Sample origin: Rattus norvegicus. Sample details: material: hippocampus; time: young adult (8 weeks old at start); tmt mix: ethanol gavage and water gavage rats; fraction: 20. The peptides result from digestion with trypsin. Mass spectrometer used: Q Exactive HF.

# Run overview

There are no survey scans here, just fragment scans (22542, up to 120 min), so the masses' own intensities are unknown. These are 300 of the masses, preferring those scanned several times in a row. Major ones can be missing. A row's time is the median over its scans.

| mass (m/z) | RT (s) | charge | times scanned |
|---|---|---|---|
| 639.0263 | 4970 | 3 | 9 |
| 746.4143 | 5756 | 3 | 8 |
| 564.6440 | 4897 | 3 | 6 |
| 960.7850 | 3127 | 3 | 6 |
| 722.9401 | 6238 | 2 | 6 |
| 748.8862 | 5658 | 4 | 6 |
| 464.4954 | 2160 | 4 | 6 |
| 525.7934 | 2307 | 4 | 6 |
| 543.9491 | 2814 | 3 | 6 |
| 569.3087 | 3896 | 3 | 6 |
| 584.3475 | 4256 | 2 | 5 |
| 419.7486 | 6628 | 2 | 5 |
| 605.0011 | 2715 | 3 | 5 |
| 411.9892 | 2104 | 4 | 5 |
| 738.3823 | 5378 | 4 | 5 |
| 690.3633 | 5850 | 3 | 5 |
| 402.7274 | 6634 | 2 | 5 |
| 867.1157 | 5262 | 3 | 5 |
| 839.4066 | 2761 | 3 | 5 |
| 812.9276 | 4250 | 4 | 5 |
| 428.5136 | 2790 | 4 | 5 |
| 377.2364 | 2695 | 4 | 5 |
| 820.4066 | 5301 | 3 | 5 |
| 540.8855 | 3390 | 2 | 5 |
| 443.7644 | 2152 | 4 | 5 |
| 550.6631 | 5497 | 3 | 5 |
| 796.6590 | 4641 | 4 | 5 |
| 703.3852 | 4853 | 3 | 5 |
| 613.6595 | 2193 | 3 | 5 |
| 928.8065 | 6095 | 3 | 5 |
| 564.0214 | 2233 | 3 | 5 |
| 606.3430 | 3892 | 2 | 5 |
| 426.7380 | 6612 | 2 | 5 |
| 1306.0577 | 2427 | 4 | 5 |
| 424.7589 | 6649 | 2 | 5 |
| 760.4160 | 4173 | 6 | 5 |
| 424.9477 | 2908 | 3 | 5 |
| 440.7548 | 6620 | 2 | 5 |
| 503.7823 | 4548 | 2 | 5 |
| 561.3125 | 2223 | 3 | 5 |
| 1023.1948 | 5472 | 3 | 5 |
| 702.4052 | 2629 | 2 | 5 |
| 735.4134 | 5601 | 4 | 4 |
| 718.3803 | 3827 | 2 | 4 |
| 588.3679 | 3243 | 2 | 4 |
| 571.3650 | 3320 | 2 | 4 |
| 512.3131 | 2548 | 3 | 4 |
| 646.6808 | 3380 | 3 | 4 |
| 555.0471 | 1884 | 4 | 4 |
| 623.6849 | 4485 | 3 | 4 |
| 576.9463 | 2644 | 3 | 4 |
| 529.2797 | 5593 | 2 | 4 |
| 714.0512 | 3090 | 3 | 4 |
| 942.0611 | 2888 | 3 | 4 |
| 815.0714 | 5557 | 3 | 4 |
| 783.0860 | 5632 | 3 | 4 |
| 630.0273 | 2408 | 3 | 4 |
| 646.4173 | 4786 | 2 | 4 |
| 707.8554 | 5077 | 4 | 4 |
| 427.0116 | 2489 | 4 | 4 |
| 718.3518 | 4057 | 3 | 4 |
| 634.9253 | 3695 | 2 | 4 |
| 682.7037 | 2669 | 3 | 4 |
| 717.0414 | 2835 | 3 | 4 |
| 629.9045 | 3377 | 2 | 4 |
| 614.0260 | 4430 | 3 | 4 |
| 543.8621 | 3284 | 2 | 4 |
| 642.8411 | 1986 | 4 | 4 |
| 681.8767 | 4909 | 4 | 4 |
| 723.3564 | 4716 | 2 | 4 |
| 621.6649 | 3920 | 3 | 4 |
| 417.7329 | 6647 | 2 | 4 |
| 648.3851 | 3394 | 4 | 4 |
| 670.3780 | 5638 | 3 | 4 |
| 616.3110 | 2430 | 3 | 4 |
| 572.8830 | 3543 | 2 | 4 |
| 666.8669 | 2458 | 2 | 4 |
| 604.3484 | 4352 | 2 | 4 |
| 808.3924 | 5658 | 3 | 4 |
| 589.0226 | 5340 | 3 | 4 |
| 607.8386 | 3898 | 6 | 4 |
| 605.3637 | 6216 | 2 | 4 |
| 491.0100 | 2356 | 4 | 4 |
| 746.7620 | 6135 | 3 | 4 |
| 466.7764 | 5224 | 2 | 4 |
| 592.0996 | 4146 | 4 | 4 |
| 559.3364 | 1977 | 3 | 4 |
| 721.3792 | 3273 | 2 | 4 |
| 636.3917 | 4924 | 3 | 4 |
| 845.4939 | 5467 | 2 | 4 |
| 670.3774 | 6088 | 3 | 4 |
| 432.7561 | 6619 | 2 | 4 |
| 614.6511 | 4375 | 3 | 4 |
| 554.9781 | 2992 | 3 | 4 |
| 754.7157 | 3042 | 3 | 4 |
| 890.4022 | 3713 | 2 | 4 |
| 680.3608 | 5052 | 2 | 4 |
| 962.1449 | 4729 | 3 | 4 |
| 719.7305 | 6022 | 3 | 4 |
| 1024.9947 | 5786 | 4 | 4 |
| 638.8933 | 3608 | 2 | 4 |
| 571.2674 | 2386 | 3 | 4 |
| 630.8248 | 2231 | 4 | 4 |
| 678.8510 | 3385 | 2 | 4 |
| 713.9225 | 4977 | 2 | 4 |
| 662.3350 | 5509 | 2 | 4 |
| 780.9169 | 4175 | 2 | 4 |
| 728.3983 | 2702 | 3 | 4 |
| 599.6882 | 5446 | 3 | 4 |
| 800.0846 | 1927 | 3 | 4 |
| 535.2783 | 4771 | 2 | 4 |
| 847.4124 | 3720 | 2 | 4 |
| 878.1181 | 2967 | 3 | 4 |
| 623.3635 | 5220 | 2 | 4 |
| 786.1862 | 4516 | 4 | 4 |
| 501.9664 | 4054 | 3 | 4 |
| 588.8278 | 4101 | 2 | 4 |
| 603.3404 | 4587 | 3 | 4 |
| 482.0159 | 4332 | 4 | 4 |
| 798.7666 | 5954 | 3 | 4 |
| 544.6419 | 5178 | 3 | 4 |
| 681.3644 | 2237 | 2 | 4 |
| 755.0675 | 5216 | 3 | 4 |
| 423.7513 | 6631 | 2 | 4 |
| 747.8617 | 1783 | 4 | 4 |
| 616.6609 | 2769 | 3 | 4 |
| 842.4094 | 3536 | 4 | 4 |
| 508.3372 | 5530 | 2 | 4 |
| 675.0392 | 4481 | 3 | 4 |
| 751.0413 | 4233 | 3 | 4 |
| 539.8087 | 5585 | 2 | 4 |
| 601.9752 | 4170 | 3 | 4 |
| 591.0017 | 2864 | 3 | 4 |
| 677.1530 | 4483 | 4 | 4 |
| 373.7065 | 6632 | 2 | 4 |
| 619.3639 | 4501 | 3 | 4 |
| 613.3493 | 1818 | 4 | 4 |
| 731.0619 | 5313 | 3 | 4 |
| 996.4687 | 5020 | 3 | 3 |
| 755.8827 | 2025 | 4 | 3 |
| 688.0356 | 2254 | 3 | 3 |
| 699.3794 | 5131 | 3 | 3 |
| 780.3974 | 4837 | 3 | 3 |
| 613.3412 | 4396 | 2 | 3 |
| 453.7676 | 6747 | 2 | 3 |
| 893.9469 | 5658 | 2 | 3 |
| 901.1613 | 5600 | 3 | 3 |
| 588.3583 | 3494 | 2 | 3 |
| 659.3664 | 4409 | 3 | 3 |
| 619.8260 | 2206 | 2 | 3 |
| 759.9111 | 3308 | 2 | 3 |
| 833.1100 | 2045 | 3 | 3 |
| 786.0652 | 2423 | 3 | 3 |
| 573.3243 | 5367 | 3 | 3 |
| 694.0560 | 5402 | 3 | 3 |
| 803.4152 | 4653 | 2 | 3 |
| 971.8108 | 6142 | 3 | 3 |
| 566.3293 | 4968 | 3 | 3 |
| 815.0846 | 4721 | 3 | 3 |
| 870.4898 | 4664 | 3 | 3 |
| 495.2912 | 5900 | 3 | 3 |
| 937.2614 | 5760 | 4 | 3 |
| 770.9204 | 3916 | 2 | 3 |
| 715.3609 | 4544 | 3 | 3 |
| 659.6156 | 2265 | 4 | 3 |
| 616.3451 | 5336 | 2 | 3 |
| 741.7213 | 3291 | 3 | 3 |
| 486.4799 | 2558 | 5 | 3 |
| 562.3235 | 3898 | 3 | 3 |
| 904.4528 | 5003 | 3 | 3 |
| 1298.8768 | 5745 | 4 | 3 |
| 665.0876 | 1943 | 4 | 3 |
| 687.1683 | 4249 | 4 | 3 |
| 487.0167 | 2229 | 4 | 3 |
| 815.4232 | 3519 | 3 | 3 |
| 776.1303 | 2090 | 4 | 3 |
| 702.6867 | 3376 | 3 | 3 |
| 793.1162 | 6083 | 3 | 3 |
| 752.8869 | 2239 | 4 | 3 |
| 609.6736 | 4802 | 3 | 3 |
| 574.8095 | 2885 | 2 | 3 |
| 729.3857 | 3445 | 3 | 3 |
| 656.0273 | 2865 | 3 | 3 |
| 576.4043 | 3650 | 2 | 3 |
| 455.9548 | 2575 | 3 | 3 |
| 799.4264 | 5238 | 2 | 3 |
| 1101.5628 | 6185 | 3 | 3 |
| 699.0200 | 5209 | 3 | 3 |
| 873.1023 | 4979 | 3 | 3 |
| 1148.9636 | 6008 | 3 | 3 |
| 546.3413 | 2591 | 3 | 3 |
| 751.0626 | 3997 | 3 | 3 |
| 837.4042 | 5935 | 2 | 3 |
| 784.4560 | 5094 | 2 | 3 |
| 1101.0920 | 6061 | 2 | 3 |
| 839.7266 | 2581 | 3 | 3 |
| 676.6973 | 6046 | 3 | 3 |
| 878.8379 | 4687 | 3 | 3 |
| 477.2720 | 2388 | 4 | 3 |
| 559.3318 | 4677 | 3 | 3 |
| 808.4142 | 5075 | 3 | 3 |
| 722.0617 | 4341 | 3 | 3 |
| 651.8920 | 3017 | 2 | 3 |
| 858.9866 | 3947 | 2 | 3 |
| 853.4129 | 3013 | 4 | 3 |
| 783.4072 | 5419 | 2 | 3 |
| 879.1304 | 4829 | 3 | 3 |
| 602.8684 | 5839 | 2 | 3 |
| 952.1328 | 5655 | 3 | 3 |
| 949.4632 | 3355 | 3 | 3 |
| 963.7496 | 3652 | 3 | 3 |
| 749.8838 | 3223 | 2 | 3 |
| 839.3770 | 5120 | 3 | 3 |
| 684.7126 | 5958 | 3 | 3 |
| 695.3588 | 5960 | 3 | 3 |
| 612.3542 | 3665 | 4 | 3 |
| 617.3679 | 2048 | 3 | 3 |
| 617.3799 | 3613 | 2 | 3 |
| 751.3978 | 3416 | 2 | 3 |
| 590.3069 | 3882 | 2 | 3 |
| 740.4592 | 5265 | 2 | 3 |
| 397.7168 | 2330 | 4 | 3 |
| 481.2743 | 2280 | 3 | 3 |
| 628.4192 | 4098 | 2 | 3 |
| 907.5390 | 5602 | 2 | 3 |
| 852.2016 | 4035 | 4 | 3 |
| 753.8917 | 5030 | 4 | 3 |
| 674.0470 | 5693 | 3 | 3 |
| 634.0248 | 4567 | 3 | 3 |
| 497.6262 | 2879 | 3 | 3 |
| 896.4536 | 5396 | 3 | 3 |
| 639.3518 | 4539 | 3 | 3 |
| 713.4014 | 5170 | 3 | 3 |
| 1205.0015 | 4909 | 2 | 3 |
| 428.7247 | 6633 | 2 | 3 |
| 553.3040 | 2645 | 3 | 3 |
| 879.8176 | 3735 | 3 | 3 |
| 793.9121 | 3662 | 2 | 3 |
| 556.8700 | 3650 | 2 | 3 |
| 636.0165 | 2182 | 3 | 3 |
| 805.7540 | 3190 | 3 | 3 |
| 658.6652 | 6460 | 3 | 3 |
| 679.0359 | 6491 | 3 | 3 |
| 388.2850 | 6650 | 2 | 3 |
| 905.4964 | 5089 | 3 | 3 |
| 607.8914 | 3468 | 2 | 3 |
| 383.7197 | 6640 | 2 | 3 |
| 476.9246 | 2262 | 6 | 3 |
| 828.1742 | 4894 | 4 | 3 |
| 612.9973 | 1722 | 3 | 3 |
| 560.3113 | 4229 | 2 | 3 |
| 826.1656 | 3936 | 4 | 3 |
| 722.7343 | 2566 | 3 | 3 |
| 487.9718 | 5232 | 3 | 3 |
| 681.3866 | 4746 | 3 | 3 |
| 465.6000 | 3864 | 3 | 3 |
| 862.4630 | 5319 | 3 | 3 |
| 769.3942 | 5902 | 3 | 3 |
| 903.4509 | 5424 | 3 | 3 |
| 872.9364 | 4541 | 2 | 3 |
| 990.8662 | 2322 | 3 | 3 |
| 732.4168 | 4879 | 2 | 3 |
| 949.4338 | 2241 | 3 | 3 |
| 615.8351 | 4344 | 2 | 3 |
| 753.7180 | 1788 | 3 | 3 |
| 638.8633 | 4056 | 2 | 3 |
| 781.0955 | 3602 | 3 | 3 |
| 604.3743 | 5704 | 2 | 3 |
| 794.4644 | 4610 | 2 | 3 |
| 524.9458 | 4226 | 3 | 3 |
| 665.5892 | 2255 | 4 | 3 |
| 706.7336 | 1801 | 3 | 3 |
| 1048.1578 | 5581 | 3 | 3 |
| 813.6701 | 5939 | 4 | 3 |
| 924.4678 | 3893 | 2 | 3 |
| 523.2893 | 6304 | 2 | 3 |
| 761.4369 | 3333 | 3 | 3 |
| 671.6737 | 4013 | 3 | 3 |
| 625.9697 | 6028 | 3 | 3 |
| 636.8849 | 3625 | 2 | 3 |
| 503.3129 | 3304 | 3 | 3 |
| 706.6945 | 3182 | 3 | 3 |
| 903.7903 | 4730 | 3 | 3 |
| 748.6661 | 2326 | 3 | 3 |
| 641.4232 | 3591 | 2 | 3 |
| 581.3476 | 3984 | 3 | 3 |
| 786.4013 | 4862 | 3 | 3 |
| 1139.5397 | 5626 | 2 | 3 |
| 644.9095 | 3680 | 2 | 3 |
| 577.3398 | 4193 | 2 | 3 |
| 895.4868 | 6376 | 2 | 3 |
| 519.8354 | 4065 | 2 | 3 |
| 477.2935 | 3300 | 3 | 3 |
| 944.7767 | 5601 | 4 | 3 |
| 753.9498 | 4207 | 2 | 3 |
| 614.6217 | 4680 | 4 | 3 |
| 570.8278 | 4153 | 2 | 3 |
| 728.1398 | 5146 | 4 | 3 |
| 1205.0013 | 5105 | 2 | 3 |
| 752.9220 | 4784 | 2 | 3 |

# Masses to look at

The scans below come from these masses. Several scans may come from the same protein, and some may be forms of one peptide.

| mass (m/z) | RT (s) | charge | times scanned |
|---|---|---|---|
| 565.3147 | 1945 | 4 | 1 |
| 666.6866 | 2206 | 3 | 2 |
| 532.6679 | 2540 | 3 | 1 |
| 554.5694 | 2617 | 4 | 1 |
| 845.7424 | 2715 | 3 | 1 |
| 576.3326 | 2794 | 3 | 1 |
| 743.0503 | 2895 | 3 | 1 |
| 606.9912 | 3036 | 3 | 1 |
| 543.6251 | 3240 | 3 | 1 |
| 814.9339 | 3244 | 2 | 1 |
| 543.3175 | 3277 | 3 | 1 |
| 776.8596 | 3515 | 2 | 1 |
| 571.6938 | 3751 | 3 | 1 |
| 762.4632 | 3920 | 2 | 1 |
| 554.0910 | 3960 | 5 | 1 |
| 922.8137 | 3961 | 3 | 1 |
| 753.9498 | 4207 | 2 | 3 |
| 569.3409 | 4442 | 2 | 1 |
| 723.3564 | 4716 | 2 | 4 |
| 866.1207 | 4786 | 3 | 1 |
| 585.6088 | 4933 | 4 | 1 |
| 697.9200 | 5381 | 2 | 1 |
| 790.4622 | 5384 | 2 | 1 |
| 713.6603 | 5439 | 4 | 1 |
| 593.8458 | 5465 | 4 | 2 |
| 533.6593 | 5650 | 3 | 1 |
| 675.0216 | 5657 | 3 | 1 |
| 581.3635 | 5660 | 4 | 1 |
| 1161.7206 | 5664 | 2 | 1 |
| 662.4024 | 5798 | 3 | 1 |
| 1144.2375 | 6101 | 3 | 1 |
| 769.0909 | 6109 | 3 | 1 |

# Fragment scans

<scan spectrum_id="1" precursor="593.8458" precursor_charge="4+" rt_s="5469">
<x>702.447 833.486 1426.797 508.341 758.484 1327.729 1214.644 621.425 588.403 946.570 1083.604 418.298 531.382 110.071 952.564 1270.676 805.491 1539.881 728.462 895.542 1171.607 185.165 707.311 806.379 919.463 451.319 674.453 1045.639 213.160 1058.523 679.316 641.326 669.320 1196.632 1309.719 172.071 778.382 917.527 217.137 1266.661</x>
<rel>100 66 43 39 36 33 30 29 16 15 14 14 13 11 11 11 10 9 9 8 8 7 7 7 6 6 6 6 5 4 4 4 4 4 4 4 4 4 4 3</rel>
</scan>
Annotation:
mz,ion
451.319,y1
508.341,y2
621.425,y3
758.484,y4
895.542,y5
952.564,y6
1083.604,y7
1214.644,y8
1327.729,y9
1426.797,y10
1539.881,y11
418.298,b1
531.382,b2
588.403,b3
702.447,b4
833.486,b5
946.570,b6
1045.639,b7
674.453,a4
805.491,a5
172.071,int(GN)
185.165,int(IV-CO)
213.160,int(IV)
110.071,H immonium
Likeliest peptide: [TMTpro]-LLGNMIVIMMGHHLGK[TMTpro]
Conf.: firm, 99%
Protein: a variant or close relative of Hemoglobin subunit beta-1 (Hbb, P02091)

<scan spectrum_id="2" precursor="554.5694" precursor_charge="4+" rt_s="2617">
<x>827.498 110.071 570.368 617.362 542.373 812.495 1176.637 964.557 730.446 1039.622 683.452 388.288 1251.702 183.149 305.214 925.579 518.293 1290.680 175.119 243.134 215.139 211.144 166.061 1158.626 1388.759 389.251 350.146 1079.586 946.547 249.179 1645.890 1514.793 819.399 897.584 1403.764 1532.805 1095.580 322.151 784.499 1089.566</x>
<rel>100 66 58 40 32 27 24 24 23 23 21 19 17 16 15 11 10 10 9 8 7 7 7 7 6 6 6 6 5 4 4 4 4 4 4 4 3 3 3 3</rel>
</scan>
Annotation:
mz,ion
175.119,y1
389.251,y3
518.293,y4
617.362,y5
730.446,y6
827.498,y7
964.557,y8
1079.586,y9
1176.637,y10
1290.680,y11
1403.764,y12
1532.805,y13
1645.890,y14
570.368,b2
683.452,b3
812.495,b4
925.579,b5
1039.622,b6
1251.702,b8
1388.759,b9
946.547,y8-H2O
1158.626,y10-H2O
1514.793,y13-H2O
542.373,a2
784.499,a4
897.584,a5
183.149,int(PI-CO)
211.144,int(PI)
215.139,int(TL)
243.134,int(LE)
350.146,int(PDH)
110.071,H immonium
305.214,whole tag
Likeliest peptide: K[TMTpro]HLEINPDHPIVETLR
Conf.: fair, 80%
Also possible: [TMTpro]-KHLEINPDHPIVETLR [speculative, 15%]
Protein: Heat shock protein HSP 90-beta (Hsp90ab1, P34058)

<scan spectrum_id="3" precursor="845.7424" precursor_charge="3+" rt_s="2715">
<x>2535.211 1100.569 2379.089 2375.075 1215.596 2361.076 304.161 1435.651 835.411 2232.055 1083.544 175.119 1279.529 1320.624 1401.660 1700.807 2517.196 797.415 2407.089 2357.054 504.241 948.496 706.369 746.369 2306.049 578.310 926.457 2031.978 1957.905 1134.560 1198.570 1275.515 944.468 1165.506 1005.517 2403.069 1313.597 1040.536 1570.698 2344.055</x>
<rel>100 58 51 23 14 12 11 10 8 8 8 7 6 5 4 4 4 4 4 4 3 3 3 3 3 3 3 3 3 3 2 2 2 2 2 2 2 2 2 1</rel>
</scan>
Annotation:
mz,ion
175.119,y1
304.161,y2
504.241,y4
746.369,y6
1100.569,y9
1215.596,y10
1401.660,y12
1700.807,y15
1957.905,y17
578.310,b3
706.369,b4
835.411,b5
948.496,b6
1005.517,b7
1134.560,b8
1320.624,b10
1435.651,b11
2031.978,b16
2232.055,b18
1083.544,y9-NH3
1198.570,y10-NH3
1313.597,y11-NH3
1570.698,y14-NH3
2344.055,b19-NH3
2535.211,p
Likeliest peptide: [TMTpro]-GSEQELGEADDPTRLEAEER
Conf.: firm, 99%
Protein: Capping protein inhibiting regulator of actin dynamics (Cracd, A0ABK0LCY4)

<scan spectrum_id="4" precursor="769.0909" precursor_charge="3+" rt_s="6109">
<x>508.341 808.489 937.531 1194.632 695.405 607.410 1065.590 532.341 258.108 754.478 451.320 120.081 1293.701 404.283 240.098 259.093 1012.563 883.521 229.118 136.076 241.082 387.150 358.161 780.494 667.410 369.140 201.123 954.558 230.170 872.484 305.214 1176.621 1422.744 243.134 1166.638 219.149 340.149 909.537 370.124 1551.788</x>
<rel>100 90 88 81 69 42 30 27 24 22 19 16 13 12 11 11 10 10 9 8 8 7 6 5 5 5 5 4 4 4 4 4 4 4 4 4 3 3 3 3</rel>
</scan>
Annotation:
mz,ion
451.320,y1
508.341,y2
607.410,y3
754.478,y4
883.521,y5
1012.563,y6
404.283,b1
532.341,b2
695.405,b3
808.489,b4
937.531,b5
1065.590,b6
1194.632,b7
1293.701,b8
1422.744,b9
1551.788,b10
1176.621,b7-H2O
667.410,a3
780.494,a4
909.537,a5
1166.638,a7
201.123,int(EV-CO)
229.118,int(EV)
240.098,int(EQ-H2O)
241.082,int(EE-H2O)
243.134,int(LE)
258.108,int(EQ)
259.093,int(EE)
340.149,int(EVE-H2O)
358.161,int(EVE)
369.140,int(EQE-H2O)
387.150,int(EQE)
120.081,F immonium
136.076,Y immonium
305.214,whole tag
Likeliest peptide: [TMTpro]-VQYLEQEVEEFVGK[TMTpro]
Conf.: firm, 99%
Protein: BAG cochaperone 4 (Bag4, A0ABZ3NN99)

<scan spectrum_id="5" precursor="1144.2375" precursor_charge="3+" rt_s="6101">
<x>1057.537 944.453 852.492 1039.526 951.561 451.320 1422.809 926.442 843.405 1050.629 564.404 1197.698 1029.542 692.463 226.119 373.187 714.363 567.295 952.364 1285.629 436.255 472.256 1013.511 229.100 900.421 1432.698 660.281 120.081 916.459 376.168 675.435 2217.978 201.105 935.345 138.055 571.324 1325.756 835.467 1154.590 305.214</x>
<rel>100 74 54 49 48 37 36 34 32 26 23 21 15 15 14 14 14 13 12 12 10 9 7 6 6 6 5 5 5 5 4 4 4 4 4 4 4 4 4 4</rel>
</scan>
Annotation:
mz,ion
451.320,y1
564.404,y2
692.463,y3
852.492,y4
951.561,y5
1050.629,y6
1197.698,y7
1325.756,y8
1422.809,y9
436.255,b1
567.295,b2
714.363,b3
843.405,b4
944.453,b5
1057.537,b6
1154.590,b7
1285.629,b8
1432.698,b9
675.435,y3-NH3
835.467,y4-NH3
926.442,b5-H2O
1039.526,b6-H2O
916.459,a5
1029.542,a6
201.105,int(PM-CO)
226.119,int(PQ)
229.100,int(PM)
373.187,int(PQF)
376.168,int(PMF)
472.256,int(PQFV)
571.324,int(PQFVV)
120.081,F immonium
305.214,whole tag
Likeliest peptide: [TMTpro]-MMFETIPMFSGGTC[Carbamidomethyl]NPQFVVC[Carbamidomethyl]QLK[TMTpro]
Conf.: firm, 99%
Protein: Phosphatidylinositol 3,4,5-trisphosphate 3-phosphatase and dual-specificity protein phosphatase PTEN (Pten, O54857)

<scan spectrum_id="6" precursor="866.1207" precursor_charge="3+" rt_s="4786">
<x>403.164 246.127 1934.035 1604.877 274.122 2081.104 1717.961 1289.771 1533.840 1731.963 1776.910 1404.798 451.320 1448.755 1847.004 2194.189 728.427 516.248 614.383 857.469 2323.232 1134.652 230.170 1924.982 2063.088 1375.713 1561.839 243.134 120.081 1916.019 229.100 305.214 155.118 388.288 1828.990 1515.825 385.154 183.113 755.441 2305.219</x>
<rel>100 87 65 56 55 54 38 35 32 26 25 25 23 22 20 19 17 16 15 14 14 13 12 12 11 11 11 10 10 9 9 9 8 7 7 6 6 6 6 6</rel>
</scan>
Annotation:
mz,ion
451.320,y1
614.383,y2
728.427,y3
857.469,y4
1289.771,y5
1404.798,y6
1533.840,y7
1604.877,y8
1717.961,y9
1847.004,y10
1934.035,y11
2081.104,y12
2194.189,y13
2323.232,y14
274.122,b2
403.164,b3
516.248,b4
1515.825,y7-H2O
1828.990,y10-H2O
1916.019,y11-H2O
2063.088,y12-H2O
2305.219,y14-H2O
385.154,b3-H2O
246.127,a2
243.134,int(LE)
120.081,F immonium
305.214,whole tag
Likeliest peptide: C[Carbamidomethyl]LELFSELAEDK[TMTpro]ENYK[TMTpro]
Conf.: firm, 99%
Protein: Heat shock protein HSP 90-beta (Hsp90ab1, P34058)

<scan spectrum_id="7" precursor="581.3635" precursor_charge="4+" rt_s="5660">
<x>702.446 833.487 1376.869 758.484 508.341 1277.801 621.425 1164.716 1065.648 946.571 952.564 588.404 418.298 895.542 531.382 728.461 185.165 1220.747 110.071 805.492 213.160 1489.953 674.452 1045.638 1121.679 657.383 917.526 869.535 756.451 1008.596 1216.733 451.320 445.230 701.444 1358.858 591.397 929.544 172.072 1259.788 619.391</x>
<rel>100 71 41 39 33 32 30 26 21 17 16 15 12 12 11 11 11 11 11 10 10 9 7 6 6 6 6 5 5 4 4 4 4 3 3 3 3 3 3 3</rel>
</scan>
Annotation:
mz,ion
451.320,y1
508.341,y2
621.425,y3
758.484,y4
895.542,y5
952.564,y6
1065.648,y7
1164.716,y8
1277.801,y9
1376.869,y10
1489.953,y11
418.298,b1
531.382,b2
588.404,b3
702.446,b4
833.487,b5
946.571,b6
1045.638,b7
929.544,b6-NH3
674.452,a4
805.492,a5
172.072,int(GN)
185.165,int(IV-CO)
213.160,int(IV)
445.230,int(LGHH)
110.071,H immonium
Likeliest peptide: [TMTpro]-LLGNMIVIVLGHHLGK[TMTpro]
Conf.: firm, 99%
Protein: Hemoglobin subunit beta-1 (Hbb, P02091) (or a close relative)

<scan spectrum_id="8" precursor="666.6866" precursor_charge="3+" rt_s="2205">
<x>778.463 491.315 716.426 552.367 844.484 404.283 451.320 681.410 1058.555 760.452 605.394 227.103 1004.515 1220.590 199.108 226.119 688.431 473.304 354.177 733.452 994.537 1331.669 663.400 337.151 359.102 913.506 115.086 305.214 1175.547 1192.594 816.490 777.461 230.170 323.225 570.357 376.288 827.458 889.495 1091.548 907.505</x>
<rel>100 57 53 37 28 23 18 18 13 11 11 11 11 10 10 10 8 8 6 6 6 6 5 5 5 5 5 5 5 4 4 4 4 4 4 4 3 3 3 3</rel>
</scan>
Annotation:
mz,ion
451.320,y1
552.367,y2
681.410,y3
778.463,y4
907.505,y5
994.537,y6
404.283,b1
491.315,b2
716.426,b4
844.484,b5
1004.515,b6
1091.548,b7
1220.590,b8
663.400,y3-H2O
760.452,y4-H2O
889.495,y5-H2O
473.304,b2-H2O
570.357,b3-H2O
827.458,b5-NH3
376.288,a1
688.431,a4
816.490,a5
1192.594,a8
199.108,int(EP-CO)
226.119,int(PQ)
227.103,int(EP)
354.177,int(PQQ)
305.214,whole tag
Likeliest peptide: [TMTpro]-VSPQQC[Carbamidomethyl]SEPETK[TMTpro]
Conf.: firm, 99%
Protein: Rab-like protein 6 (Rabl6, A6JT87)

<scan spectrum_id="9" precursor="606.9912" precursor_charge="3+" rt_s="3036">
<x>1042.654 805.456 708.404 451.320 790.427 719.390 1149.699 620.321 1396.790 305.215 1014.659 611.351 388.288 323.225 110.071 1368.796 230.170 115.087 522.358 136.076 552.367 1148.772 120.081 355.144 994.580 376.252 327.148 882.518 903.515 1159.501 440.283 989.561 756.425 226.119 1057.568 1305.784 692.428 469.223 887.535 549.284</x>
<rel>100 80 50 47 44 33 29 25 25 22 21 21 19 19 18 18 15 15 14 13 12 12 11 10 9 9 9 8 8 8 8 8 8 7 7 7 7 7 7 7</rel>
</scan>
Annotation:
mz,ion
451.320,y1
522.358,y2
756.425,y4
549.284,b2
620.321,b3
719.390,b4
790.427,b5
903.515,b6
692.428,y4-CH4SO
305.215,whole tag
Likeliest peptide: [TMTpro]-EDAVALC[Carbamidomethyl]SM[Oxidation]AK[TMTpro]
Conf.: firm, 99%
Protein: Isobutyryl-CoA dehydrogenase, mitochondrial (Acad8, A0A8I5ZQL5)

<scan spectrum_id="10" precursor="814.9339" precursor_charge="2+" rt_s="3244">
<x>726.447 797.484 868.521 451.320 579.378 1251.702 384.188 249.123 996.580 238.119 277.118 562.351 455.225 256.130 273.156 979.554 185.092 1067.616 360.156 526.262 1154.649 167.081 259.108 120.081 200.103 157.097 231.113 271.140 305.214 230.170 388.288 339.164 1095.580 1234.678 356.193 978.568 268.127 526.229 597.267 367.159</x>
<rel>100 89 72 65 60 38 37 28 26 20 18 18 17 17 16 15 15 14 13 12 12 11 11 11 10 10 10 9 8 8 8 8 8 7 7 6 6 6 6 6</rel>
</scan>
Annotation:
mz,ion
451.320,y1
579.378,y2
726.447,y3
797.484,y4
868.521,y5
996.580,y6
1067.616,y7
1154.649,y8
1251.702,y9
277.118,b2
562.351,y2-NH3
979.554,y6-NH3
1234.678,y9-NH3
259.108,b2-H2O
360.156,b3-H2O
249.123,a2
157.097,int(PS-CO)
167.081,int(PS-H2O)
185.092,int(PS)
200.103,int(AQ)
238.119,int(PSA-H2O)
256.130,int(PSA)
271.140,int(AQA)
384.188,int(PSAQ)
455.225,int(PSAQA)
526.262,int(PSAQAA)
120.081,F immonium
305.214,whole tag
Likeliest peptide: EFTPSAQAAFQK[TMTpro]
Conf.: firm, 99%
Protein: a variant or close relative of Hemoglobin subunit beta-1 (Hbb, P02091)

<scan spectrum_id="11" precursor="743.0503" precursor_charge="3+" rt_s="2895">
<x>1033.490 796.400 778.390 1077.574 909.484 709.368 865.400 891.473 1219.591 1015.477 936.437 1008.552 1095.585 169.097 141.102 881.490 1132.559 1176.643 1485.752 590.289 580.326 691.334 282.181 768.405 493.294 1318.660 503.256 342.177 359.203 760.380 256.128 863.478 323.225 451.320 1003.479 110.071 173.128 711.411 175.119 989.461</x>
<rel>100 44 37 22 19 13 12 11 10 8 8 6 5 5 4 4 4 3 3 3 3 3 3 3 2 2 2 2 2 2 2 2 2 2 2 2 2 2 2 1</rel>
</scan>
Annotation:
mz,ion
175.119,y1
359.203,y3
503.256,y5
590.289,y6
691.334,y7
865.400,y9
936.437,y10
1033.490,y11
1132.559,y12
1219.591,y13
1318.660,y14
493.294,b2
580.326,b3
709.368,b4
796.400,b5
909.484,b6
1008.552,b7
1095.585,b8
342.177,y3-NH3
1015.477,y11-H2O
778.390,b5-H2O
891.473,b6-H2O
1077.574,b8-H2O
1176.643,b9-H2O
768.405,a5
881.490,a6
141.102,int(PA-CO)
169.097,int(PA)
256.128,int(PAS)
Likeliest peptide: [TMTpro]-TSSESIVSVPASSTSGSPSR
Conf.: firm, 99%
Protein: Actin-binding LIM protein 2 (Ablim2, Q6KC51)

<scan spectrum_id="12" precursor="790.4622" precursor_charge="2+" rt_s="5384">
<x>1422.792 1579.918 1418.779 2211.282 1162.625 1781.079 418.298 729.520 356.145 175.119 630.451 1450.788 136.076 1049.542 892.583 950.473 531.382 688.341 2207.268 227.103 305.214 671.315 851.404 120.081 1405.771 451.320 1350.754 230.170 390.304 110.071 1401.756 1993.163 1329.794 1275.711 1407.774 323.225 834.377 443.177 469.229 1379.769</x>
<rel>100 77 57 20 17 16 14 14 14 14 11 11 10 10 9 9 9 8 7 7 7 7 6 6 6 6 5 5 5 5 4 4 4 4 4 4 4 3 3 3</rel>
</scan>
Annotation:
mz,ion
175.119,y1
688.341,y5
851.404,y6
950.473,y7
1049.542,y8
1162.625,y9
418.298,b1
531.382,b2
630.451,b3
729.520,b4
892.583,b5
671.315,y5-NH3
834.377,y6-NH3
390.304,a1
1579.918,p
136.076,Y immonium
305.214,whole tag
Likeliest peptide: [TMTpro]-LLVVYPWTQ[Deamidated]R
Conf.: good, 95%
Protein: Hemoglobin subunit beta-1 (Hbb, P02091) (or a close relative)

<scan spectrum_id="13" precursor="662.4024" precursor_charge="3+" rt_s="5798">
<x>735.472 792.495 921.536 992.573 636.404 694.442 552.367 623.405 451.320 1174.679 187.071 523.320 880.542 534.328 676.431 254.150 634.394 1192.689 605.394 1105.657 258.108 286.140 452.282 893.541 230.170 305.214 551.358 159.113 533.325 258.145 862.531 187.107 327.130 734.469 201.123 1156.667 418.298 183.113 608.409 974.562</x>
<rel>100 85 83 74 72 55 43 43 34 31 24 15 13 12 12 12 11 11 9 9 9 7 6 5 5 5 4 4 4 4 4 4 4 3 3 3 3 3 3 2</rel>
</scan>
Annotation:
mz,ion
451.320,y1
552.367,y2
623.405,y3
694.442,y4
880.542,y6
452.282,b1
523.320,b2
636.404,b3
735.472,b4
792.495,b5
921.536,b6
992.573,b7
1105.657,b8
1192.689,b9
605.394,y3-H2O
676.431,y4-H2O
862.531,y6-H2O
974.562,b7-H2O
1174.679,b9-H2O
608.409,a3
893.541,a6
159.113,int(SV-CO)
183.113,int(LS-H2O)
187.071,int(GE)
187.107,int(SV)
201.123,int(LS)
258.108,int(GEA)
258.145,int(SVA)
286.140,int(VGE)
305.214,whole tag
Likeliest peptide: [TMTpro]-FALVGEALSVAATK[TMTpro]
Conf.: firm, 99%
Protein: Netrin receptor UNC5A (Unc5a, O08721)

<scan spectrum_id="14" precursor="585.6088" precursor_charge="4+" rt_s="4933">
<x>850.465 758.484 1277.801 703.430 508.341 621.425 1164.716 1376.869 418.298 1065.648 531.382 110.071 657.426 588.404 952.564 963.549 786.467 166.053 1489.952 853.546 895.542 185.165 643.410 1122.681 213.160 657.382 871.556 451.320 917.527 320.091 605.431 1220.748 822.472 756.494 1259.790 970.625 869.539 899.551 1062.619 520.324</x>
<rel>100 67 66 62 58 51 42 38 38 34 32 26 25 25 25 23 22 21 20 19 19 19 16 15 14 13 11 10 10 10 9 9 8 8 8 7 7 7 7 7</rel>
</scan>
Compared with scan 7, the neutral mass is about 16.98 Da heavier. Recurring here: scan 7's y4, y5, y6, y7, y8, y9, y10 and y11. Moved by the same mass: that scan's b5 to 850.465, b6 to 963.549, b7 to 1062.619.
Annotation:
mz,ion
451.320,y1
508.341,y2
621.425,y3
758.484,y4
895.542,y5
952.564,y6
1065.648,y7
1164.716,y8
1277.801,y9
1376.869,y10
1489.952,y11
418.298,b1
531.382,b2
588.404,b3
703.430,b4
850.465,b5
963.549,b6
1062.619,b7
786.467,b5-CH4SO
899.551,b6-CH4SO
822.472,a5
185.165,int(IV-CO)
213.160,int(IV)
320.091,int(GN[Deamidated]M[Oxidation])
110.071,H immonium
Likeliest peptide: [TMTpro]-LLGN[Deamidated]M[Oxidation]IVIVLGHHLGK[TMTpro]
Conf.: firm, 99%
Protein: Hemoglobin subunit beta-1 (Hbb, P02091) (or a close relative)

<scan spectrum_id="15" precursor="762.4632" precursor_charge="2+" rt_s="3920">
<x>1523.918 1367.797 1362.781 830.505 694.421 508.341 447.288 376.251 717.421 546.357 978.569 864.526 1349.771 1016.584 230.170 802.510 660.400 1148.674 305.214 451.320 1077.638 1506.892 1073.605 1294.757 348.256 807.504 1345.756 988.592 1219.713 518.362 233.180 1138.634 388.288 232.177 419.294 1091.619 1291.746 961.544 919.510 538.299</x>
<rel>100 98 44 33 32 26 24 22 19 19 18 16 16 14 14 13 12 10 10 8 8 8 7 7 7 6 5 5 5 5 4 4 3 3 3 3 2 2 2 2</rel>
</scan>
Annotation:
mz,ion
451.320,y1
508.341,y2
694.421,y3
807.504,y4
864.526,y5
978.569,y6
1077.638,y7
1148.674,y8
376.251,b1
447.288,b2
546.357,b3
660.400,b4
717.421,b5
830.505,b6
1016.584,b7
1073.605,b8
961.544,y6-NH3
348.256,a1
419.294,a2
518.362,a3
802.510,a6
988.592,a7
1523.918,p
305.214,whole tag
Likeliest peptide: [TMTpro]-AAVNGLWGK[TMTpro]
Conf.: firm, 99%
Protein: Hemoglobin subunit beta-1 (Hbb, P02091) (or a close relative)

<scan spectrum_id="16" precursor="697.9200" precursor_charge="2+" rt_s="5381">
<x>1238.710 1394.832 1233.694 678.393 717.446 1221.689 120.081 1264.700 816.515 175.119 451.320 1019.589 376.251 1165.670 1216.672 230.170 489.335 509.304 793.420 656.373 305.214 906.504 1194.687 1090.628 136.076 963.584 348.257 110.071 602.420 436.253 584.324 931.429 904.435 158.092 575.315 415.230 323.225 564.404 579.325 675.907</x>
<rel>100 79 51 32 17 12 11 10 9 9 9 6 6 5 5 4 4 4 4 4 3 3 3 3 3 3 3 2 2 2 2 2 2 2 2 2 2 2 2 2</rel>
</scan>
Annotation:
mz,ion
175.119,y1
579.325,y5
678.393,y6
793.420,y7
906.504,y8
1019.589,y9
376.251,b1
489.335,b2
602.420,b3
717.446,b4
816.515,b5
963.584,b6
158.092,y1-NH3
415.230,y4-NH3
348.257,a1
1394.832,p
120.081,F immonium
305.214,whole tag
Likeliest peptide: [TMTpro]-ALLDVFTGVR
Conf.: firm, 99%
Protein: DNA ligase (Lig3, A6HHE1)

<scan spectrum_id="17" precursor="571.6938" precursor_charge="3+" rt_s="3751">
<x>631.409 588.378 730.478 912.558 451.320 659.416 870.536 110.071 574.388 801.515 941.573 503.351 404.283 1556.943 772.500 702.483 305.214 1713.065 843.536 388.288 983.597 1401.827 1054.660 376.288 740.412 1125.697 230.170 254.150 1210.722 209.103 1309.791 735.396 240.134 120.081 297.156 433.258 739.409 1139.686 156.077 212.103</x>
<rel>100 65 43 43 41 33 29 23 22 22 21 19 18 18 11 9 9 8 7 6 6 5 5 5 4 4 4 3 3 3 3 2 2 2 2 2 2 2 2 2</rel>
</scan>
Annotation:
mz,ion
451.320,y1
588.378,y2
659.416,y3
772.500,y4
843.536,y5
912.558,y6
983.597,y7
1139.686,y9
1210.722,y10
1309.791,y11
404.283,b1
503.351,b2
574.388,b3
631.409,b4
730.478,b5
801.515,b6
870.536,b7
941.573,b8
1054.660,b9
1125.697,b10
376.288,a1
702.483,a5
1713.065,p
209.103,int(AH)
212.103,int(AS[Dehydrated]A)
240.134,int(VAS[Dehydrated])
254.150,int(S[Dehydrated]AL)
297.156,int(GVAS[Dehydrated])
110.071,H immonium
305.214,whole tag
Likeliest peptide: [TMTpro]-VVAGVAS[Dehydrated]ALAHK[TMTpro]
Conf.: good, 90%
Protein: Hemoglobin subunit beta-1 (Hbb, P02091) (or a close relative)

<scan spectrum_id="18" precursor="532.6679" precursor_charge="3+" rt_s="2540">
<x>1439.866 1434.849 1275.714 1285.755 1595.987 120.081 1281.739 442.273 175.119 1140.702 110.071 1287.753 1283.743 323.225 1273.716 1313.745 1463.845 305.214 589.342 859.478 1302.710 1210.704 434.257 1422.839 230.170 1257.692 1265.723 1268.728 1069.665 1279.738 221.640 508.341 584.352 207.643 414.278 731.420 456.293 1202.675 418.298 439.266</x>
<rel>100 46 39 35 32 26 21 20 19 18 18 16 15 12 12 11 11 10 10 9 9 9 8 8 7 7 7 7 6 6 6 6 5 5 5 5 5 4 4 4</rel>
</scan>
Annotation:
mz,ion
175.119,y1
456.293,y4
584.352,y6
731.420,y7
859.478,y8
1069.665,b4
1140.702,b5
439.266,y4-NH3
1595.987,p
120.081,F immonium
305.214,whole tag
Likeliest peptide: [TMTpro]-K[TMTpro]QFGAPLAR
Conf.: firm, 99%
Protein: Isobutyryl-CoA dehydrogenase, mitochondrial (Acad8, A0A8I5ZQL5)

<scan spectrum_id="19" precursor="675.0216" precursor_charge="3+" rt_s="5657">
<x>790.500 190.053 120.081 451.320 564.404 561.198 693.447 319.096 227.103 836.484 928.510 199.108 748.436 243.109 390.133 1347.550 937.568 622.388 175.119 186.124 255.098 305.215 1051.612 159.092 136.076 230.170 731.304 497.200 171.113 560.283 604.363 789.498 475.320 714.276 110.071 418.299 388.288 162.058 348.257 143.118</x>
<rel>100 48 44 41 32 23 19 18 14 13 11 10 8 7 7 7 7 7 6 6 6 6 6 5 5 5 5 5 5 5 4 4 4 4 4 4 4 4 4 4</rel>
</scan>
Annotation:
mz,ion
451.320,y1
564.404,y2
693.447,y3
790.500,y4
937.568,y5
1051.612,y6
190.053,b1
319.096,b2
390.133,b3
561.198,b5
731.304,b7
255.098,b2-CH4SO
497.200,b5-CH4SO
714.276,b7-NH3
162.058,a1
143.118,int(GL-CO)
171.113,int(GL)
199.108,int(PE-CO)
227.103,int(PE)
243.109,int(QN)
120.081,F immonium
305.215,whole tag
Likeliest peptide: [Acetyl]-M[Oxidation]EANGLGLQNFPELK[TMTpro]
Conf.: firm, 99%
Protein: Uroporphyrinogen decarboxylase (Urod, A0A9K3Y7K6)

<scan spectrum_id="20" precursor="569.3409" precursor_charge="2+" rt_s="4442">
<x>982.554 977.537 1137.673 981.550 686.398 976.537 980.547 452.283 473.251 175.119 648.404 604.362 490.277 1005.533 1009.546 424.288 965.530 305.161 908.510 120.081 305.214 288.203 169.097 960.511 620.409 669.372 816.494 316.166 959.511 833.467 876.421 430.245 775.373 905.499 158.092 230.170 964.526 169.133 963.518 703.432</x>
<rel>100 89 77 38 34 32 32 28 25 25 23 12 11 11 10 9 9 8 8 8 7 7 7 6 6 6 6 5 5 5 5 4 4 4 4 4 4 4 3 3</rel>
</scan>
Annotation:
mz,ion
175.119,y1
490.277,y4
686.398,y6
452.283,b1
648.404,b3
816.494,b5
158.092,y1-NH3
305.161,y2-NH3
473.251,y4-NH3
669.372,y6-NH3
424.288,a1
620.409,a3
1137.673,p
316.166,int(PAF)
120.081,F immonium
305.214,whole tag
Likeliest peptide: [TMTpro]-FPVPAFR
Conf.: firm, 98%
Protein: Rab-like protein 6 (Rabl6, A6JT87)
Likely also present: [TMTpro]-LGEVQTGWEDLR, charge 3, m/z 569.64; its peaks: y2 288.203, b3 604.362, b4 703.432, y6 775.373, y7 876.421

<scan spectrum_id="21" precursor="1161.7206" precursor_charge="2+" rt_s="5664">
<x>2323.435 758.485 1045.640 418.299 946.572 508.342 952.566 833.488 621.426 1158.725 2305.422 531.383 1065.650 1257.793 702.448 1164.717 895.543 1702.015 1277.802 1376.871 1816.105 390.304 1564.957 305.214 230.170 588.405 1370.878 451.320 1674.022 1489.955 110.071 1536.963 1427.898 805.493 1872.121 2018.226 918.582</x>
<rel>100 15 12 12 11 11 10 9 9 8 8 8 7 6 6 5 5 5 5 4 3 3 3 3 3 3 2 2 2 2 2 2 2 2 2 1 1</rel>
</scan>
The same neutral mass as scan 7, in a different charge state and at about the same time. Shared peaks include scan 7's y4, y5, y6, y7, y8, y9, y10 and y11.
Annotation:
mz,ion
451.320,y1
508.342,y2
621.426,y3
758.485,y4
895.543,y5
952.566,y6
1065.650,y7
1164.717,y8
1277.802,y9
1376.871,y10
1489.955,y11
418.299,b1
531.383,b2
588.405,b3
702.448,b4
833.488,b5
946.572,b6
1045.640,b7
1158.725,b8
1257.793,b9
1370.878,b10
1427.898,b11
1564.957,b12
1702.015,b13
1872.121,b15
390.304,a1
805.493,a5
918.582,a6
1536.963,a12
1674.022,a13
110.071,H immonium
305.214,whole tag
Likeliest peptide: [TMTpro]-LLGNMIVIVLGHHLGK[TMTpro]
Conf.: firm, 99%
Protein: Hemoglobin subunit beta-1 (Hbb, P02091) (or a close relative)

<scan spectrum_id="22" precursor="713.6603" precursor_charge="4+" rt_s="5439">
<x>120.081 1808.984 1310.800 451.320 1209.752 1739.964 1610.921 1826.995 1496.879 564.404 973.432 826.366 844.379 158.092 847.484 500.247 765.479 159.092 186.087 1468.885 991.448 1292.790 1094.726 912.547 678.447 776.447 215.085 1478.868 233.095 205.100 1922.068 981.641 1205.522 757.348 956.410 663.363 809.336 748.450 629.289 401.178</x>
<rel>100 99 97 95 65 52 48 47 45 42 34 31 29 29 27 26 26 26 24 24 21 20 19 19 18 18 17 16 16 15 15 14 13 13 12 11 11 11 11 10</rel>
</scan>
Annotation:
mz,ion
451.320,y1
564.404,y2
678.447,y3
765.479,y4
912.547,y5
981.641,b3
1094.726,b4
1209.752,b5
1310.800,b6
1496.879,b7
1610.921,b8
1739.964,b9
1826.995,b10
748.450,y4-NH3
1292.790,b6-H2O
1478.868,b7-H2O
1808.984,b10-H2O
1922.068,b11-H2O
1468.885,a7
120.081,F immonium
159.092,W immonium
Likeliest peptide: [TMTpro]-K[TMTpro]LMLDTWNESIFSNIK[TMTpro]
Conf.: firm, 99%
Protein: Cullin-5 (Cul5, Q9JJ31)

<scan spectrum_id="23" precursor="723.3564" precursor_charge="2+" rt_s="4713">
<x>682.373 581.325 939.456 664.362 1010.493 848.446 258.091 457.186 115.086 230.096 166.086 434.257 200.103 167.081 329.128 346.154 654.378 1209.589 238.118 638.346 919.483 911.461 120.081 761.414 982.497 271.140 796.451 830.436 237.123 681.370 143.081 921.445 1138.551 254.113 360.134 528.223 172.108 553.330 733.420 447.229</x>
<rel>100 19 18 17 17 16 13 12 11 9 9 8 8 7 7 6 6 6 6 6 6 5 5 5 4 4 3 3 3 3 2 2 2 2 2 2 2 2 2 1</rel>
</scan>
Annotation:
mz,ion
166.086,y1
237.123,y2
434.257,b1
581.325,b2
682.373,b3
939.456,b5
1010.493,b6
1138.551,b7
1209.589,b8
664.362,b3-H2O
761.414,b4-H2O
921.445,b5-H2O
553.330,a2
654.378,a3
911.461,a5
982.497,a6
115.086,int(AA-CO)
143.081,int(AA)
172.108,int(AQ-CO)
200.103,int(AQ)
230.096,int(PC[Carbamidomethyl]-CO)
258.091,int(PC[Carbamidomethyl])
271.140,int(AQA)
329.128,int(PC[Carbamidomethyl]A)
360.134,int(C[Carbamidomethyl]AQ)
457.186,int(PC[Carbamidomethyl]AQ)
528.223,int(PC[Carbamidomethyl]AQA)
120.081,F immonium
Likeliest peptide: [TMTpro]-EFTPC[Carbamidomethyl]AQAAF
Conf.: firm, 99%
Protein: Hemoglobin subunit beta-1 (Hbb, P02091) (or a close relative)

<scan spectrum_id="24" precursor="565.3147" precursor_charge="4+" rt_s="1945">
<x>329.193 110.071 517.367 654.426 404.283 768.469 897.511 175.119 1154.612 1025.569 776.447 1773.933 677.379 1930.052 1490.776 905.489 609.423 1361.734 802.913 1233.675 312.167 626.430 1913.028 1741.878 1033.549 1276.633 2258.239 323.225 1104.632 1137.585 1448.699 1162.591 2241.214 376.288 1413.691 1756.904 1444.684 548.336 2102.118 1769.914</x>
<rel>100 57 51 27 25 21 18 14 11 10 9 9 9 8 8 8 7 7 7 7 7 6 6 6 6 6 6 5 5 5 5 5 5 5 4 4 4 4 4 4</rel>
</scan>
Annotation:
mz,ion
175.119,y1
329.193,y3
1104.632,y7
1233.675,y8
1361.734,y9
1490.776,y10
802.913,y11^2
1741.878,y12
404.283,b1
517.367,b2
654.426,b3
768.469,b4
897.511,b5
1025.569,b6
1154.612,b7
1930.052,b11
312.167,y3-NH3
1137.585,b7-NH3
1913.028,b11-NH3
376.288,a1
626.430,a3
2258.239,p
548.336,int(K[TMTpro]D)
677.379,int(EK[TMTpro]D)
776.447,int(VEK[TMTpro]D)
110.071,H immonium
Likeliest peptide: [TMTpro]-VLHNEQEVEK[TMTpro]DPGR
Conf.: firm, 99%
Protein: DNA ligase (Lig3, A6HHE1)

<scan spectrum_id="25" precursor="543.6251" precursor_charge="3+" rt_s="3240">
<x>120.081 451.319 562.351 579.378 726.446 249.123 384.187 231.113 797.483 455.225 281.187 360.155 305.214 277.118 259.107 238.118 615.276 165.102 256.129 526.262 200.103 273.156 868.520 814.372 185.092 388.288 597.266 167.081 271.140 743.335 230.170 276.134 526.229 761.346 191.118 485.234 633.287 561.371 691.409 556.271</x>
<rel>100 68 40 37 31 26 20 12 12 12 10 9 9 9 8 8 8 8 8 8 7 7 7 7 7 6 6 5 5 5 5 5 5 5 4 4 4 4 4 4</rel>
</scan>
Same neutral mass as scan 10, at another charge and at about the same time. Shared peaks include scan 10's b2, y1, y2, y3, y4 and y5.
Annotation:
mz,ion
451.319,y1
579.378,y2
726.446,y3
797.483,y4
868.520,y5
277.118,b2
633.287,b6
761.346,b7
561.371,y2-H2O
562.351,y2-NH3
259.107,b2-H2O
360.155,b3-H2O
615.276,b6-H2O
743.335,b7-H2O
814.372,b8-H2O
249.123,a2
167.081,int(PS-H2O)
185.092,int(PS)
200.103,int(AQ)
238.118,int(PSA-H2O)
256.129,int(PSA)
271.140,int(AQA)
276.134,int(FQ)
384.187,int(PSAQ)
455.225,int(PSAQA)
526.262,int(PSAQAA)
120.081,F immonium
305.214,whole tag
Likeliest peptide: EFTPSAQAAFQK[TMTpro]
Conf.: firm, 99%
Protein: a variant or close relative of Hemoglobin subunit beta-1 (Hbb, P02091)

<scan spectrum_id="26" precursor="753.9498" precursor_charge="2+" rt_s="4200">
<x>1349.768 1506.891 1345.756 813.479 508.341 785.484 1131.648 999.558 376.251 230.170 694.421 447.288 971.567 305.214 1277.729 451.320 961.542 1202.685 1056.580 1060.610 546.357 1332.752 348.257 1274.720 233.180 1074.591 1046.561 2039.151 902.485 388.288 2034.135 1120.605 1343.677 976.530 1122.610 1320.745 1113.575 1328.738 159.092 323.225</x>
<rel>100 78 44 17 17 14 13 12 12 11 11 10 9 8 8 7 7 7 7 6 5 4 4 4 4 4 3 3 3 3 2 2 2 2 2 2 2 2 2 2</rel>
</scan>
Against scan 15, the neutral mass is about 17.03 Da lighter. Shared peaks include that scan's b1, b2, b3, y1, y2 and y3. Moved by the same mass: scan 15's b6 to 813.479, b7 to 999.558, b8 to 1056.580, y6 to 961.542, y7 to 1060.610.
Annotation:
mz,ion
451.320,y1
508.341,y2
694.421,y3
961.542,y6
1060.610,y7
1131.648,y8
376.251,b1
447.288,b2
546.357,b3
813.479,b6
999.558,b7
1056.580,b8
348.257,a1
785.484,a6
971.567,a7
1506.891,p
159.092,W immonium
305.214,whole tag
Likeliest peptide: [TMTpro]-AAVN[Ammonia-loss]GLWGK[TMTpro]
Conf.: fair, 70%
Protein: Hemoglobin subunit beta-1 (Hbb, P02091) (or a close relative), if the peptide is right

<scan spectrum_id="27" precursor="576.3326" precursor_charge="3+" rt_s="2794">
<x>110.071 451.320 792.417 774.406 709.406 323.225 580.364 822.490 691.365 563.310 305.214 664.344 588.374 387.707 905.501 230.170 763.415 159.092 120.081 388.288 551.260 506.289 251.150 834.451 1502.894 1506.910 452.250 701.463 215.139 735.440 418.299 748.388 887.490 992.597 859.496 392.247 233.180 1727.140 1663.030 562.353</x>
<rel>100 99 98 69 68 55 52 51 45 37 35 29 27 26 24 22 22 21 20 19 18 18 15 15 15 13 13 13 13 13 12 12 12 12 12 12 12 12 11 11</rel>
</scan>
Annotation:
mz,ion
451.320,y1
580.364,y2
709.406,y3
822.490,y4
392.247,b1
506.289,b2
563.310,b3
691.365,b4
792.417,b5
905.501,b6
562.353,y2-H2O
774.406,b5-H2O
887.490,b6-H2O
215.139,int(TI)
305.214,whole tag
Likeliest peptide: [TMTpro]-SNGQTIIEEK[TMTpro]
Conf.: firm, 99%
Protein: Rho guanine nucleotide exchange factor 6 (Arhgef6, Q5XXR3)

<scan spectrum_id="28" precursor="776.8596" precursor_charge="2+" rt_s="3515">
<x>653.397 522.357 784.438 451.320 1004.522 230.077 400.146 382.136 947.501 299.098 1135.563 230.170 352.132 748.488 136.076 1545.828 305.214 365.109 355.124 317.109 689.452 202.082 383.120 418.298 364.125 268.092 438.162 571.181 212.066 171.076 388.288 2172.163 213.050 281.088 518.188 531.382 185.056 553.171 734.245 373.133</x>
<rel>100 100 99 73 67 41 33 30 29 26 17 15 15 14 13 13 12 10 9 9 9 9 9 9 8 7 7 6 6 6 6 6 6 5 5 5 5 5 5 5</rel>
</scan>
Annotation:
mz,ion
451.320,y1
522.357,y2
653.397,y3
784.438,y4
947.501,y5
1004.522,y6
1135.563,y7
230.077,b2
317.109,b3
212.066,b2-H2O
213.050,b2-NH3
299.098,b3-H2O
400.146,b4-H2O
202.082,a2
352.132,int(MGY)
136.076,Y immonium
305.214,whole tag
Likeliest peptide: DNSTMGYMMAK[TMTpro]
Conf.: firm, 99%
Protein: Heat shock protein HSP 90-beta (Hsp90ab1, P34058)

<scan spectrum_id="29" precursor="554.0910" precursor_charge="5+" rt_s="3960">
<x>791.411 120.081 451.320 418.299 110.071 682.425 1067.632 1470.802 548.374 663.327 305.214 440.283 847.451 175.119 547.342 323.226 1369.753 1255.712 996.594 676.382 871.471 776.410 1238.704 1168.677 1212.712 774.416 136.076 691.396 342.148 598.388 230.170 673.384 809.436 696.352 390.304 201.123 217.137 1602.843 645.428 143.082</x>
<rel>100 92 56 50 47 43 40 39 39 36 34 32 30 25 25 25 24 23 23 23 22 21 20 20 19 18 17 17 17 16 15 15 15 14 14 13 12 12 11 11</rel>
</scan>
Annotation:
mz,ion
175.119,y1
682.425,y6
996.594,y9
1067.632,y10
1168.677,y11
1255.712,y12
1369.753,y13
1470.802,y14
418.299,b1
547.342,b2
676.382,b3
791.411,b4
390.304,a1
143.082,int(AA)
201.123,int(IS)
305.214,whole tag
Likeliest peptide: [TMTpro]-LEEDISSSMTNSTAASRPPVTLR
Conf.: firm, 99%
Protein: Poly(rC) binding protein 2 (Pcbp2, A0A0G2QC00)

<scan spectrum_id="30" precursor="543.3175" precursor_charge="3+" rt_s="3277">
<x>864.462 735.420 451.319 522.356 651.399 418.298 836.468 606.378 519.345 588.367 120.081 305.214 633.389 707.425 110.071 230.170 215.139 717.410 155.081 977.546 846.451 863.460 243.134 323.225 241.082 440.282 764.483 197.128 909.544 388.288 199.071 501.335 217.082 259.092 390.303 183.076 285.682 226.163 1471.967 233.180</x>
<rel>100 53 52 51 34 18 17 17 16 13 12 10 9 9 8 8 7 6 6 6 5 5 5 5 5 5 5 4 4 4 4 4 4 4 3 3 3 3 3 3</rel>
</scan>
Annotation:
mz,ion
451.319,y1
226.163,y1^2
522.356,y2
651.399,y3
764.483,y4
418.298,b1
519.345,b2
606.378,b3
735.420,b4
864.462,b5
977.546,b6
633.389,y3-H2O
501.335,b2-H2O
588.367,b3-H2O
717.410,b4-H2O
846.451,b5-H2O
390.303,a1
707.425,a4
836.468,a5
199.071,int(SE-H2O)
215.139,int(EI-CO)
217.082,int(SE)
241.082,int(EE-H2O)
243.134,int(EI)
259.092,int(EE)
305.214,whole tag
Likeliest peptide: [TMTpro]-LTSEEIEAK[TMTpro]
Conf.: firm, 99%
Protein: Cullin-5 (Cul5, Q9JJ31)

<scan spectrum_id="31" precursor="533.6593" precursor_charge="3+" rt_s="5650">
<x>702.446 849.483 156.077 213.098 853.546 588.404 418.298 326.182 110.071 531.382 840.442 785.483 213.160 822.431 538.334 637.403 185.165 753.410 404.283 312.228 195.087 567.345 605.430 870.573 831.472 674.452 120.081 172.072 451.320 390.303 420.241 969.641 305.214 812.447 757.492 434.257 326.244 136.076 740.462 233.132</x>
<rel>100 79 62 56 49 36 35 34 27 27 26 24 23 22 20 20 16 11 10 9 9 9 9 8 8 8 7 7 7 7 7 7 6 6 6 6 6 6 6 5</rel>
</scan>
Compared with scan 7, the neutral mass is about 723.47 Da lighter. The peaks in common include that scan's b1, b2, b3 and b4.
Annotation:
mz,ion
156.077,y1
213.098,y2
326.182,y3
538.334,y5
637.403,y6
418.298,b1
531.382,b2
588.404,b3
702.446,b4
849.483,b5
195.087,y2-H2O
785.483,b5-CH4SO
831.472,b5-H2O
390.303,a1
674.452,a4
172.072,int(GN)
185.165,int(IV-CO)
213.160,int(IV)
312.228,int(VIV)
326.244,int(IVI)
110.071,H immonium
305.214,whole tag
Likeliest peptide: [TMTpro]-LLGNM[Oxidation]IVIVLGH
Conf.: firm, 99%
Protein: Hemoglobin subunit beta-1 (Hbb, P02091) (or a close relative)

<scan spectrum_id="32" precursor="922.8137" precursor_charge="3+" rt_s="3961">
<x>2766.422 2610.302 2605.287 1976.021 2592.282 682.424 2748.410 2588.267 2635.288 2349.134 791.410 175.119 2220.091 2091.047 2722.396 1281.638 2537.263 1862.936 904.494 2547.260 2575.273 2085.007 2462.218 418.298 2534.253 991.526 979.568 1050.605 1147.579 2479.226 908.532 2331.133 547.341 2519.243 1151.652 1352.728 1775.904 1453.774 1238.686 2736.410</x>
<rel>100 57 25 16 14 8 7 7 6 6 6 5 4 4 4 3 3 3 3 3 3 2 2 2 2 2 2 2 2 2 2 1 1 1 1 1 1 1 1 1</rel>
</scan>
Same neutral mass as scan 29, at another charge and at about the same time. The peaks in common include scan 29's b1, b2, b4, y1 and y6.
Annotation:
mz,ion
175.119,y1
682.424,y6
1775.904,y17
1862.936,y18
1976.021,y19
2091.047,y20
2220.091,y21
2349.134,y22
418.298,b1
547.341,b2
791.410,b4
904.494,b5
991.526,b6
2085.007,b17
2479.226,b21
908.532,y8-NH3
979.568,y9-NH3
1050.605,y10-NH3
1151.652,y11-NH3
1238.686,y12-NH3
1352.728,y13-NH3
1453.774,y14-NH3
2331.133,y22-H2O
1147.579,b8-H2O
2462.218,b21-NH3
2575.273,b22-NH3
2766.422,p
Likeliest peptide: [TMTpro]-LEEDISSSMTNSTAASRPPVTLR
Conf.: good, 90%
Protein: Poly(rC) binding protein 2 (Pcbp2, A0A0G2QC00)

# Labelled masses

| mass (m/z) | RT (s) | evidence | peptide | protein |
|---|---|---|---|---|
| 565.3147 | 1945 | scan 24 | [TMTpro]-VLHNEQEVEK[TMTpro]DPGR | Lig3 |
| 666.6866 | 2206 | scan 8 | [TMTpro]-VSPQQC[Carbamidomethyl]SEPETK[TMTpro] | Rabl6 |
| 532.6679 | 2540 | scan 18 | [TMTpro]-K[TMTpro]QFGAPLAR | Acad8 |
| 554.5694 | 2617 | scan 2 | K[TMTpro]HLEINPDHPIVETLR (site uncertain) | Hsp90ab1 |
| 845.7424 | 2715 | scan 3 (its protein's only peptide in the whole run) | [TMTpro]-GSEQELGEADDPTRLEAEER | Cracd (rests on one peptide) |
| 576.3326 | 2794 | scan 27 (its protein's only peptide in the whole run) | [TMTpro]-SNGQTIIEEK[TMTpro] | Arhgef6 (rests on one peptide) |
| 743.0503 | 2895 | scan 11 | [TMTpro]-TSSESIVSVPASSTSGSPSR | Ablim2 |
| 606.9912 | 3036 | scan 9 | [TMTpro]-EDAVALC[Carbamidomethyl]SM[Oxidation]AK[TMTpro] | Acad8 |
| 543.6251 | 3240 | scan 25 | EFTPSAQAAFQK[TMTpro] | a variant or close relative of Hbb |
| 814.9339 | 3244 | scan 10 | EFTPSAQAAFQK[TMTpro] | a variant or close relative of Hbb |
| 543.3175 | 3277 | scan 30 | [TMTpro]-LTSEEIEAK[TMTpro] | Cul5 |
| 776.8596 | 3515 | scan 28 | DNSTMGYMMAK[TMTpro] | Hsp90ab1 |
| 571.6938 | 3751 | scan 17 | [TMTpro]-VVAGVAS[Dehydrated]ALAHK[TMTpro] | Hbb (or a close relative) |
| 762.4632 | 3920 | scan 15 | [TMTpro]-AAVNGLWGK[TMTpro] | Hbb (or a close relative) |
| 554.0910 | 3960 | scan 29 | [TMTpro]-LEEDISSSMTNSTAASRPPVTLR | Pcbp2 |
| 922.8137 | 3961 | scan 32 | [TMTpro]-LEEDISSSMTNSTAASRPPVTLR | Pcbp2 |
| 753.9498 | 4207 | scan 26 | [TMTpro]-AAVN[Ammonia-loss]GLWGK[TMTpro] (uncertain) | Hbb (or a close relative), if the peptide is right |
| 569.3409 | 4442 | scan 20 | [TMTpro]-FPVPAFR | Rabl6 |
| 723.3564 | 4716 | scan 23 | [TMTpro]-EFTPC[Carbamidomethyl]AQAAF | Hbb (or a close relative) |
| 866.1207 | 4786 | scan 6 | C[Carbamidomethyl]LELFSELAEDK[TMTpro]ENYK[TMTpro] | Hsp90ab1 |
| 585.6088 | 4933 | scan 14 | [TMTpro]-LLGN[Deamidated]M[Oxidation]IVIVLGHHLGK[TMTpro] | Hbb (or a close relative) |
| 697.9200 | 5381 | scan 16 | [TMTpro]-ALLDVFTGVR | Lig3 |
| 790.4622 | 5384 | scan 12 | [TMTpro]-LLVVYPWTQ[Deamidated]R | Hbb (or a close relative) |
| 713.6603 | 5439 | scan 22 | [TMTpro]-K[TMTpro]LMLDTWNESIFSNIK[TMTpro] | Cul5 |
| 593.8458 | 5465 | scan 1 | [TMTpro]-LLGNMIVIMMGHHLGK[TMTpro] | a variant or close relative of Hbb |
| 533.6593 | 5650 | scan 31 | [TMTpro]-LLGNM[Oxidation]IVIVLGH | Hbb (or a close relative) |
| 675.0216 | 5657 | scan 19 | [Acetyl]-M[Oxidation]EANGLGLQNFPELK[TMTpro] | Urod |
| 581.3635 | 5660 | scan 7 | [TMTpro]-LLGNMIVIVLGHHLGK[TMTpro] | Hbb (or a close relative) |
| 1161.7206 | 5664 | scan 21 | [TMTpro]-LLGNMIVIVLGHHLGK[TMTpro] | Hbb (or a close relative) |
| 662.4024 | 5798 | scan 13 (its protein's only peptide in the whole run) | [TMTpro]-FALVGEALSVAATK[TMTpro] | Unc5a (rests on one peptide) |
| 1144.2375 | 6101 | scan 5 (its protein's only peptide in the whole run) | [TMTpro]-MMFETIPMFSGGTC[Carbamidomethyl]NPQFVVC[Carbamidomethyl]QLK[TMTpro] | Pten (rests on one peptide) |
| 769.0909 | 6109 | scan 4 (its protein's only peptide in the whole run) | [TMTpro]-VQYLEQEVEEFVGK[TMTpro] | Bag4 (rests on one peptide) |

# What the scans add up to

- Scans 1, 7, 10, 12, 14, 15, 17, 21, 23, 25 and 31: 8 peptides of Hemoglobin subunit beta-1 (Hbb, P02091) or of its close relatives. Scan 26 may belong here too.
- Scans 2, 6 and 28: 3 peptides of Heat shock protein HSP 90-beta (Hsp90ab1, P34058). These scans cover residues 412-427 and 613-639 of its 724 residues.
- Scans 8 and 20: 2 peptides of Rab-like protein 6 (Rabl6, A6JT87). These scans cover residues 488-499 and 617-623 of its 731 residues.
- Scans 9 and 18: 2 peptides of Isobutyryl-CoA dehydrogenase, mitochondrial (Acad8, A0A8I5ZQL5). These scans cover residues 301-309 and 343-353 of its 413 residues.
- Scans 16 and 24: 2 peptides of DNA ligase (Lig3, A6HHE1). These scans cover residues 456-469 and 939-948 of its 1015 residues.
- Scans 22 and 30: 2 peptides of Cullin-5 (Cul5, Q9JJ31). These scans cover residues 137-152 and 425-433 of its 780 residues.